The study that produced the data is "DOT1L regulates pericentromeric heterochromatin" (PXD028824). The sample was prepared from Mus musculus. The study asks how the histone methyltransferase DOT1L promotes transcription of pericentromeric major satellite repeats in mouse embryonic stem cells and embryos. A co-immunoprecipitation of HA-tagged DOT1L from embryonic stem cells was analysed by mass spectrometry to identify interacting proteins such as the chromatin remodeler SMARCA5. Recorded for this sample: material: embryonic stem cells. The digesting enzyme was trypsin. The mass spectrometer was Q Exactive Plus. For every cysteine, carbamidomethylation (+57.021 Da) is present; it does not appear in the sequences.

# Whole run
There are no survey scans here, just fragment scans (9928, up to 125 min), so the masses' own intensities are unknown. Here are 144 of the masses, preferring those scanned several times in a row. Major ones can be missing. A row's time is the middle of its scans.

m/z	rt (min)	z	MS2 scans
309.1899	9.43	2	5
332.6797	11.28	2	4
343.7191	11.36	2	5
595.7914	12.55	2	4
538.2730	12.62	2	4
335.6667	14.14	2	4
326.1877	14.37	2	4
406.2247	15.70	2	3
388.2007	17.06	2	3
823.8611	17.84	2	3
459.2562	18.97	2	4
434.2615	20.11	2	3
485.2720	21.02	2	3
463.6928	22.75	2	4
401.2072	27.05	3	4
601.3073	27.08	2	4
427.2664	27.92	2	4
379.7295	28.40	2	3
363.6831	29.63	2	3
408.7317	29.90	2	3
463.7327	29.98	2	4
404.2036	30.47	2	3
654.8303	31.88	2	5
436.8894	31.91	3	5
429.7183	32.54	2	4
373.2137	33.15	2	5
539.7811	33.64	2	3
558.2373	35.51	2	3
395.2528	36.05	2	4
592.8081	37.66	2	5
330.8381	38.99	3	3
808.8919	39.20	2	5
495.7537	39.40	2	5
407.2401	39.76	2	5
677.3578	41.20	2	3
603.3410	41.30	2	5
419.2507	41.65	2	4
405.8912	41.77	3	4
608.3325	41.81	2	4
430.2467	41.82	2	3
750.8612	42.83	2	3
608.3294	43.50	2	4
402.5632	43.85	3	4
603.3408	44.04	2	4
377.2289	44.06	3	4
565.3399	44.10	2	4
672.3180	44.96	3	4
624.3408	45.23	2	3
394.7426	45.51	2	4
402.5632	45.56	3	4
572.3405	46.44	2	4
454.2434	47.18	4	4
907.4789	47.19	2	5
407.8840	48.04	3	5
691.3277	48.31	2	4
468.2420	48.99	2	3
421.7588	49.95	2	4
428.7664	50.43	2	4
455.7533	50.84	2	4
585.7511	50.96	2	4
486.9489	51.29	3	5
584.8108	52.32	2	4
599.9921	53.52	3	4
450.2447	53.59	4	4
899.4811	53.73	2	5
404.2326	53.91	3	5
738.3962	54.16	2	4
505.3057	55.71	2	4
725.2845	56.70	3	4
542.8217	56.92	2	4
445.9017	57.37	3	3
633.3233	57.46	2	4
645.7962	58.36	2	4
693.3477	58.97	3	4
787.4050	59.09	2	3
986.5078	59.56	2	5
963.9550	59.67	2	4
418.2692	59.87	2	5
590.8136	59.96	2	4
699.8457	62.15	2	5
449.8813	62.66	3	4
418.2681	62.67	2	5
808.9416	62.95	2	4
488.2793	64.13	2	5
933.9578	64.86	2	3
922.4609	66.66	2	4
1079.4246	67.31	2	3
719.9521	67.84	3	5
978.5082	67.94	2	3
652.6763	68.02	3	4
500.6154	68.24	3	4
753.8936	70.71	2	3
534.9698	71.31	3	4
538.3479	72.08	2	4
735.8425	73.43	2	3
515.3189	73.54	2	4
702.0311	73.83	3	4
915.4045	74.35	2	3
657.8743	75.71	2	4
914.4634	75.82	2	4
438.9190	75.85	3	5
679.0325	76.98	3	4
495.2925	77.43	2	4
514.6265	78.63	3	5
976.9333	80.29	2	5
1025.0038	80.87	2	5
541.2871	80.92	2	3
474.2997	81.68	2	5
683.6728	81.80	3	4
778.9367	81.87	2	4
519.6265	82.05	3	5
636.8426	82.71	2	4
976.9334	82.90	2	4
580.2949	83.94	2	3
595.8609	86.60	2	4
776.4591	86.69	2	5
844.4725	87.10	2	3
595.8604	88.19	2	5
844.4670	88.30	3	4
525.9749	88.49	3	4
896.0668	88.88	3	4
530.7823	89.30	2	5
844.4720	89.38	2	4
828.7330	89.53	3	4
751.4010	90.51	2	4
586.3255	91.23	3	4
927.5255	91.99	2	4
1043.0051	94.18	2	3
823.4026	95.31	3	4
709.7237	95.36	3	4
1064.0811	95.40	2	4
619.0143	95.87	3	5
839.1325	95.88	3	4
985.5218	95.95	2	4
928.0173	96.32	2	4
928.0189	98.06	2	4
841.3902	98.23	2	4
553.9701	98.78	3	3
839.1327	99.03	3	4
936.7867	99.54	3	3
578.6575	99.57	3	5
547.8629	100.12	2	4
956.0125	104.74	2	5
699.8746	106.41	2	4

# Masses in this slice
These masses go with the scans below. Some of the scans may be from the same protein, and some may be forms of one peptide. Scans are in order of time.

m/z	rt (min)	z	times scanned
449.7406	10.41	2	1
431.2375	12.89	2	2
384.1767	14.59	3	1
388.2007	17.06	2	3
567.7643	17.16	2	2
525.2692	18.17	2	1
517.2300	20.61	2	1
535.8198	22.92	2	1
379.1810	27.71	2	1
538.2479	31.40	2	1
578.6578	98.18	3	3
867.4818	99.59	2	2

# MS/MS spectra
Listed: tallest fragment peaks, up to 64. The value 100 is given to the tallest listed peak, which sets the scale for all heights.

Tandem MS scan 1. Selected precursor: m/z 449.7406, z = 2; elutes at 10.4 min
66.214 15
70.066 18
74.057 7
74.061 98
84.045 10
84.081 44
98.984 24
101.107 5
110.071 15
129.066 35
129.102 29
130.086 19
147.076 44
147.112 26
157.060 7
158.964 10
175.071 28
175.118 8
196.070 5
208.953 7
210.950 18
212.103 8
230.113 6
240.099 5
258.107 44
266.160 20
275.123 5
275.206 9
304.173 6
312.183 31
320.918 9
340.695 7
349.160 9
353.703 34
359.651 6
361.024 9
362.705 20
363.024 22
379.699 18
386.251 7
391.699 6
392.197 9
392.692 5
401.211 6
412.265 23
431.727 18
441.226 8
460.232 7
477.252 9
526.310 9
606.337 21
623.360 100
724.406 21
Explained peaks: 147.112 -> y1; 275.206 -> y2; 412.265 -> y3; 526.310 -> y4; 623.360 -> y5; 312.183 -> y5^2; 724.406 -> y6; 362.705 -> y6^2; 175.071 -> b2; 129.102 -> y1-H2O; 130.086 -> y1-NH3; 606.337 -> y5-NH3; 353.703 -> y6-H2O^2; 157.060 -> b2-H2O; 258.107 -> b3-H2O; 147.076 -> a2; 441.226 -> prec-NH3^2; 212.103 -> int(PN); 266.160 -> int(HK); 349.160 -> int(PNH); 477.252 -> int(PNHK); 70.066 -> imm. P; 74.061 -> imm. T; 84.081 -> imm. K-NH3; 101.107 -> imm. K; 110.071 -> imm. H
Candidates, best first:
1. SSTPNHKK | secure

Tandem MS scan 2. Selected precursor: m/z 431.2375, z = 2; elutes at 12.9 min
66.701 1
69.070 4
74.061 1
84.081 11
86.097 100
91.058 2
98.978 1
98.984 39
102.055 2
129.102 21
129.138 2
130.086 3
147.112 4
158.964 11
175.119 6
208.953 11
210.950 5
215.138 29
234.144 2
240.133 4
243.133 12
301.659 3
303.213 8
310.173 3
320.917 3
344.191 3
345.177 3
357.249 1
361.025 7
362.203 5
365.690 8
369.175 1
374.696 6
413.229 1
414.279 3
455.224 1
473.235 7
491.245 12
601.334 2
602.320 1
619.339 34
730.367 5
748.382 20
Explained peaks: 147.112 -> y1; 234.144 -> y2; 362.203 -> y3; 491.245 -> y4; 619.339 -> y5; 310.173 -> y5^2; 748.382 -> y6; 374.696 -> y6^2; 243.133 -> b2; 129.102 -> y1-H2O; 130.086 -> y1-NH3; 344.191 -> y3-H2O; 345.177 -> y3-NH3; 473.235 -> y4-H2O; 601.334 -> y5-H2O; 301.659 -> y5-NH3^2; 730.367 -> y6-H2O; 365.690 -> y6-H2O^2; 215.138 -> a2; 84.081 -> imm. K-NH3; 86.097 -> imm. L/I; 102.055 -> imm. E
Candidates, best first:
1. IEKEQSK | secure

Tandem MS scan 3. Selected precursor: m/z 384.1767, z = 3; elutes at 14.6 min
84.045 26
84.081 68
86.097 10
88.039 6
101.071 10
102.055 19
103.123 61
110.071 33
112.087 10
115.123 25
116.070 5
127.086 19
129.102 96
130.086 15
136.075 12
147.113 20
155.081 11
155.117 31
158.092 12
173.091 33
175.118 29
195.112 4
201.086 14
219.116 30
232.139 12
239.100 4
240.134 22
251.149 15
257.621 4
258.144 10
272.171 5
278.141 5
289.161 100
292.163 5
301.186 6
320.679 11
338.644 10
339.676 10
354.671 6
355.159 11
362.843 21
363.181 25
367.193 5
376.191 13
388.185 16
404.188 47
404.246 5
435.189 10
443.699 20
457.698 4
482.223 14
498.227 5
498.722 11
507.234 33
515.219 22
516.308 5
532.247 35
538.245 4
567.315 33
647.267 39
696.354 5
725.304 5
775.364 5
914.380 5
Explained peaks: 175.118 -> y1; 232.139 -> y2; 289.161 -> y3; 404.188 -> y4; 532.247 -> y5; 647.267 -> y6; 775.364 -> y7; 388.185 -> y7^2; 158.092 -> y1-NH3; 515.219 -> y5-NH3; 257.621 -> y5-H2O^2; 443.699 -> y8-H2O^2; 219.116 -> a2; 362.843 -> prec-CH4SO^3; 84.045 -> imm. E-H2O; 84.081 -> imm. K-NH3; 88.039 -> imm. D; 101.071 -> imm. Q; 102.055 -> imm. E; 112.087 -> imm. R-NH3; 363.181 -> prec-CH4SO^3+i
Candidates, best first:
1. M(ox)VEKDQDGGR | secure

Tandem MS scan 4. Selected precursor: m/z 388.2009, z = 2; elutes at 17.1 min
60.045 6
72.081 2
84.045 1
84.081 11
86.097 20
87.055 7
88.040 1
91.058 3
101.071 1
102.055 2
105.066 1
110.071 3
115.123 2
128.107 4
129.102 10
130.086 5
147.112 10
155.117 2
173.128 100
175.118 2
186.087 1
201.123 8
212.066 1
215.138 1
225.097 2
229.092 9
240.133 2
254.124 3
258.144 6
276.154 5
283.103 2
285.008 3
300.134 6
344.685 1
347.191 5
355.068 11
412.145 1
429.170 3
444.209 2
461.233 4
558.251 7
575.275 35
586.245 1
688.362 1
Explained peaks: 147.112 -> y1; 276.154 -> y2; 347.191 -> y3; 461.233 -> y4; 575.275 -> y5; 688.362 -> y6; 344.685 -> y6^2; 201.123 -> b2; 129.102 -> y1-H2O; 130.086 -> y1-NH3; 258.144 -> y2-H2O; 444.209 -> y4-NH3; 558.251 -> y5-NH3; 60.045 -> a1; 173.128 -> a2; 186.087 -> int(NA); 229.092 -> int(NN); 429.170 -> int(NNAE); 84.045 -> imm. E-H2O; 84.081 -> imm. K-NH3; 86.097 -> imm. L/I; 87.055 -> imm. N; 102.055 -> imm. E
Candidates, best first:
1. SINNAEK | secure

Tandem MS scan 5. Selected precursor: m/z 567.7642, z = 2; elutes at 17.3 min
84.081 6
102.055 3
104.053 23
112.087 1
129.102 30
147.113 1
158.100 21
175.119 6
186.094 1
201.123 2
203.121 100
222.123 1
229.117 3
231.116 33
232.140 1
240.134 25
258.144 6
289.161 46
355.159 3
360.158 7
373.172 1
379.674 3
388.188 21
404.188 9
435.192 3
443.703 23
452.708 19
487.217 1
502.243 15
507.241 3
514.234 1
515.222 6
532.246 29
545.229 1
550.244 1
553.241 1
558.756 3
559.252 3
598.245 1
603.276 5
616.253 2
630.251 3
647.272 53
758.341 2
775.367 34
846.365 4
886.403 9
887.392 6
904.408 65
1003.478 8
Relative to scan 3, the neutral mass is about 15.99 Da lighter. Shared peaks include that scan's y1, y2, y3, y4, y5, y6, y7 and y7^2.
Explained peaks: 175.119 -> y1; 232.140 -> y2; 289.161 -> y3; 404.188 -> y4; 532.246 -> y5; 647.272 -> y6; 775.367 -> y7; 388.188 -> y7^2; 904.408 -> y8; 452.708 -> y8^2; 1003.478 -> y9; 502.243 -> y9^2; 231.116 -> b2; 360.158 -> b3; 603.276 -> b5; 846.365 -> b7; 514.234 -> y5-H2O; 515.222 -> y5-NH3; 630.251 -> y6-NH3; 758.341 -> y7-NH3; 379.674 -> y7-NH3^2; 886.403 -> y8-H2O; 443.703 -> y8-H2O^2; 203.121 -> a2; 558.756 -> prec-H2O^2; 559.252 -> prec-NH3^2; 201.123 -> int(VE-CO); 229.117 -> int(VE); 240.134 -> int(EK-H2O); 258.144 -> int(EK); 355.159 -> int(EKD-H2O); 373.172 -> int(EKD); 487.217 -> int(KDQD); 84.081 -> imm. K-NH3; 102.055 -> imm. E; 104.053 -> imm. M; 112.087 -> imm. R-NH3
Candidates, best first:
1. MVEKDQDGGR | secure

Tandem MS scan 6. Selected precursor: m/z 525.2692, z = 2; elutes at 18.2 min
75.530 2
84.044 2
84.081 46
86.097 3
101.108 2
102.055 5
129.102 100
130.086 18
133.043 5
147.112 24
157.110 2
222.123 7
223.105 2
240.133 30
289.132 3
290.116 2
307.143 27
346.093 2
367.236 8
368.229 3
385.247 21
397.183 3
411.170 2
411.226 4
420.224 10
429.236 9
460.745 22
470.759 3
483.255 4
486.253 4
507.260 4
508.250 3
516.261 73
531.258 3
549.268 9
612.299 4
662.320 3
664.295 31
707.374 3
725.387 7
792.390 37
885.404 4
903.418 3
Explained peaks: 147.112 -> y1; 307.143 -> y2; 420.224 -> y3; 549.268 -> y4; 664.295 -> y5; 792.390 -> y6; 460.745 -> y7^2; 903.418 -> b7; 129.102 -> y1-H2O; 130.086 -> y1-NH3; 289.132 -> y2-H2O; 290.116 -> y2-NH3; 531.258 -> y4-H2O; 240.133 -> b2-H2O; 368.229 -> b3-H2O; 483.255 -> b4-H2O; 612.299 -> b5-H2O; 885.404 -> b7-H2O; 102.055 -> a1; 516.261 -> prec-H2O^2; 486.253 -> int(KDEL); 84.044 -> imm. E-H2O; 84.081 -> imm. K-NH3; 86.097 -> imm. L/I; 101.108 -> imm. K; 133.043 -> imm. C(cam)
Candidates, best first:
1. EKKDELCK | secure

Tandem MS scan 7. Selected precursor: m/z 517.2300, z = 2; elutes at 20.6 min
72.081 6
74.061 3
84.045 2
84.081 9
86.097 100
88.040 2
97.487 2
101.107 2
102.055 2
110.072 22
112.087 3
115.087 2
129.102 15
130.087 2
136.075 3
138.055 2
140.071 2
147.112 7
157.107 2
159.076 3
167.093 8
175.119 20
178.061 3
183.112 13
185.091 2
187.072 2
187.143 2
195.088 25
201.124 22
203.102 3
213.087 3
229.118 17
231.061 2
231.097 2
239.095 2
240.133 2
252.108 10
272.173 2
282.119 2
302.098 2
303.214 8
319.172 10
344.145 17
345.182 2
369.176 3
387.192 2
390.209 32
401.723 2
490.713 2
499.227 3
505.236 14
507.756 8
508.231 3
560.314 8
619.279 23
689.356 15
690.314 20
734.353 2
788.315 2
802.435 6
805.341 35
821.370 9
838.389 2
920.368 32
Explained peaks: 175.119 -> y1; 319.172 -> y3; 390.209 -> y4; 505.236 -> y5; 619.279 -> y6; 690.314 -> y7; 805.341 -> y8; 920.368 -> y9; 229.118 -> b2; 344.145 -> b3; 157.107 -> y1-H2O; 788.315 -> y8-NH3; 201.124 -> a2; 159.076 -> int(DA-CO); 187.072 -> int(DA); 231.061 -> int(DD); 302.098 -> int(DDA); 86.097 -> imm. L/I; 88.040 -> imm. D; 112.087 -> imm. R-NH3
Candidates, best first:
1. LDDANDAGSR | secure

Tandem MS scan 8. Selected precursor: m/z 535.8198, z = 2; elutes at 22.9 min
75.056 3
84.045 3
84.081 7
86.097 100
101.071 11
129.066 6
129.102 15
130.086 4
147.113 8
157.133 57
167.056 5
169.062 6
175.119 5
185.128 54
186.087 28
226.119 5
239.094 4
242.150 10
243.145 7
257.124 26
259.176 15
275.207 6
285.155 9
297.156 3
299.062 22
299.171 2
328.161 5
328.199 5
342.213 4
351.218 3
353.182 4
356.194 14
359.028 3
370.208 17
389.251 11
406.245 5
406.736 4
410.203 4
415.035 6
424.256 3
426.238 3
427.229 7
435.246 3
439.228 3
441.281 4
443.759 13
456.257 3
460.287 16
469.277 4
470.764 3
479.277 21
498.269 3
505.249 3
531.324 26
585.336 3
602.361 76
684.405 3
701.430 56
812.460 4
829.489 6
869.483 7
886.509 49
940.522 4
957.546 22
Explained peaks: 147.113 -> y1; 275.207 -> y2; 389.251 -> y3; 460.287 -> y4; 531.324 -> y5; 602.361 -> y6; 701.430 -> y7; 351.218 -> y7^2; 829.489 -> y8; 886.509 -> y9; 443.759 -> y9^2; 957.546 -> y10; 479.277 -> y10^2; 185.128 -> b2; 242.150 -> b3; 370.208 -> b4; 469.277 -> b5; 129.102 -> y1-H2O; 130.086 -> y1-NH3; 585.336 -> y6-NH3; 684.405 -> y7-NH3; 812.460 -> y8-NH3; 406.736 -> y8-NH3^2; 869.483 -> y9-NH3; 435.246 -> y9-NH3^2; 940.522 -> y10-NH3; 470.764 -> y10-NH3^2; 353.182 -> b4-NH3; 157.133 -> a2; 342.213 -> a4; 441.281 -> a5; 129.066 -> int(AG); 186.087 -> int(GQ); 243.145 -> int(NK); 257.124 -> int(AGQ); 285.155 -> int(GQV); 299.171 -> int(QVA); 328.161 -> int(AAAN); 356.194 -> int(AGQV); 84.045 -> imm. Q-NH3; 84.081 -> imm. K-NH3; 86.097 -> imm. L/I; 101.071 -> imm. Q
Candidates, best first:
1. IAGQVAAANKK | secure

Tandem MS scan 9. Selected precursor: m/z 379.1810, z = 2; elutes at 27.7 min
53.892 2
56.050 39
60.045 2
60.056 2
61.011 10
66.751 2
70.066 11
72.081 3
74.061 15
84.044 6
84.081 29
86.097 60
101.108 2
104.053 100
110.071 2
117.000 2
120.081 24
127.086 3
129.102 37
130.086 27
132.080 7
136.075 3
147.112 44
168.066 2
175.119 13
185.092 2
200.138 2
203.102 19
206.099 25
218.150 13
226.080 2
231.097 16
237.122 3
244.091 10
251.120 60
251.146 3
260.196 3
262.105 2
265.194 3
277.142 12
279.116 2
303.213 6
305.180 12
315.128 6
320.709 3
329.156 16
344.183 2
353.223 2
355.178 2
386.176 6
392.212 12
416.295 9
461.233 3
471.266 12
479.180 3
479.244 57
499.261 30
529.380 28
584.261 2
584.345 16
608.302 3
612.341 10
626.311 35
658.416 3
Explained peaks: 147.112 -> y1; 218.150 -> y2; 305.180 -> y3; 392.212 -> y4; 479.244 -> y5; 626.311 -> y6; 279.116 -> b2; 129.102 -> y1-H2O; 130.086 -> y1-NH3; 200.138 -> y2-H2O; 461.233 -> y5-H2O; 608.302 -> y6-H2O; 251.120 -> a2; 60.045 -> imm. S; 84.081 -> imm. K-NH3; 101.108 -> imm. K; 104.053 -> imm. M; 120.081 -> imm. F
Candidates, best first:
1. MFSSSAK | secure

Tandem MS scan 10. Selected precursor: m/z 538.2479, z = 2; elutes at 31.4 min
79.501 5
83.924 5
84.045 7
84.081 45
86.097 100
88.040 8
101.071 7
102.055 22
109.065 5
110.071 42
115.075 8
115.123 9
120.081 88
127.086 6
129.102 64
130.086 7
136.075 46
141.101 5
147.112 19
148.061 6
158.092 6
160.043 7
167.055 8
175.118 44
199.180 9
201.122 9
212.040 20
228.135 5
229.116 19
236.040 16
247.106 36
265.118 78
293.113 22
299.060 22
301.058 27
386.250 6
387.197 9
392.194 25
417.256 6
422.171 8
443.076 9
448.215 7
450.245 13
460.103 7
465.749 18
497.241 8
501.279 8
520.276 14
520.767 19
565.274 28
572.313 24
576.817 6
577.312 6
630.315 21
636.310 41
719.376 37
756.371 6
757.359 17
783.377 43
Explained peaks: 175.118 -> y1; 450.245 -> y3; 565.274 -> y4; 636.310 -> y5; 783.377 -> y6; 392.194 -> y6^2; 293.113 -> b2; 158.092 -> y1-NH3; 386.250 -> y3-CH4SO; 501.279 -> y4-CH4SO; 572.313 -> y5-CH4SO; 719.376 -> y6-CH4SO; 422.171 -> b3-H2O; 102.055 -> a1; 265.118 -> a2; 84.045 -> imm. E-H2O; 84.081 -> imm. K-NH3; 88.040 -> imm. D; 120.081 -> imm. F; 136.075 -> imm. Y
Candidates, best first:
1. EYFADM(ox)KR | secure

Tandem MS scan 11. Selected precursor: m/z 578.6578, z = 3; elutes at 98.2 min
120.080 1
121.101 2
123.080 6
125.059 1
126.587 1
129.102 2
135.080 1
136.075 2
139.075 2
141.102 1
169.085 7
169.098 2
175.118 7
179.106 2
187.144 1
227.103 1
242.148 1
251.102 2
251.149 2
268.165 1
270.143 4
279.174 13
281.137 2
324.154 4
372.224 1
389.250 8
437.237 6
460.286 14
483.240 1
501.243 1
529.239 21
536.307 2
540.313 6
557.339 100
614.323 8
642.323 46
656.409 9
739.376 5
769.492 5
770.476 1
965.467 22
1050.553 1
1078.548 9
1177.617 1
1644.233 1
Explained peaks: 175.118 -> y1; 389.250 -> y3; 460.286 -> y4; 557.339 -> y5; 279.174 -> y5^2; 656.409 -> y6; 769.492 -> y7; 529.239 -> b4; 642.323 -> b5; 739.376 -> b6; 965.467 -> b8; 483.240 -> b8^2; 1078.548 -> b9; 1177.617 -> b10; 372.224 -> y3-NH3; 540.313 -> y5-NH3; 251.102 -> a2; 501.243 -> a4; 1050.553 -> a9; 141.102 -> int(PA-CO); 169.098 -> int(PA); 227.103 -> int(PE); 251.149 -> int(LH); 268.165 -> int(VPA); 270.143 -> int(PAT); 324.154 -> int(PPE); 437.237 -> int(LPPE); 536.307 -> int(PPEIV); 136.075 -> imm. Y
Candidates, best first:
1. DYLHLPPEIVPATLR | secure

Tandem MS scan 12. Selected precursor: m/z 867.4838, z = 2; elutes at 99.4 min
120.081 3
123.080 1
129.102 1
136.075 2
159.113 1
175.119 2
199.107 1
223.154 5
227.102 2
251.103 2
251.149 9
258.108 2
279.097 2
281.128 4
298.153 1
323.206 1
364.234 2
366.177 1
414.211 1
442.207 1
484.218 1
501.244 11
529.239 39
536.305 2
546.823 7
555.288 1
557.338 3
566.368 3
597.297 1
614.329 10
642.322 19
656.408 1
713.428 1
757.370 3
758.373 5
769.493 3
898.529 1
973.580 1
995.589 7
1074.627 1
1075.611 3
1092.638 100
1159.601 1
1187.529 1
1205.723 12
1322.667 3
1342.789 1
The same neutral mass as scan 11, in a different charge state. The peaks in common include that scan's b4, b5, y1, y5, y6 and y7.
Explained peaks: 175.119 -> y1; 557.338 -> y5; 656.408 -> y6; 769.493 -> y7; 898.529 -> y8; 995.589 -> y9; 1092.638 -> y10; 546.823 -> y10^2; 1205.723 -> y11; 1342.789 -> y12; 279.097 -> b2; 529.239 -> b4; 642.322 -> b5; 1074.627 -> y10-H2O; 1075.611 -> y10-NH3; 251.103 -> a2; 501.244 -> a4; 614.329 -> a5; 199.107 -> int(PE-CO); 223.154 -> int(LH-CO); 227.102 -> int(PE); 251.149 -> int(LH); 364.234 -> int(LHL); 414.211 -> int(YLH); 536.305 -> int(PPEIV); 136.075 -> imm. Y
Candidates, best first:
1. DYLHLPPEIVPATLR | secure

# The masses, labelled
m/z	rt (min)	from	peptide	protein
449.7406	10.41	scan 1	SSTPNHKK	Top2a
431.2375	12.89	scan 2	IEKEQSK	Hnrnpc
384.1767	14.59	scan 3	M(ox)VEKDQDGGR	Rps19
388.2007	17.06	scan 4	SINNAEK	Rps15a
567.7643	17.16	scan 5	MVEKDQDGGR	Rps19
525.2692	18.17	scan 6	EKKDELCK	Top2a
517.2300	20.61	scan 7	LDDANDAGSR	Top2a
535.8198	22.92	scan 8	IAGQVAAANKK	Rps19
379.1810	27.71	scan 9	MFSSSAK	Rps7
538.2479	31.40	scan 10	EYFADM(ox)KR	Top2a
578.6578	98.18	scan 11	DYLHLPPEIVPATLR	Rps10
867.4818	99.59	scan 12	DYLHLPPEIVPATLR	Rps10

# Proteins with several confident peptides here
- Scans 1, 6, 7 and 10: 4 peptides of DNA topoisomerase 2-alpha (Top2a, Q01320). These scans cover residues 440-449, 599-606, 625-632 and 1136-1143 of its 1528 residues.
- Scans 3, 5 and 8: 2 peptides of Small ribosomal subunit protein eS19 (Rps19, Q9CZX8). These scans cover residues 112-121 and 134-144 of its 145 residues.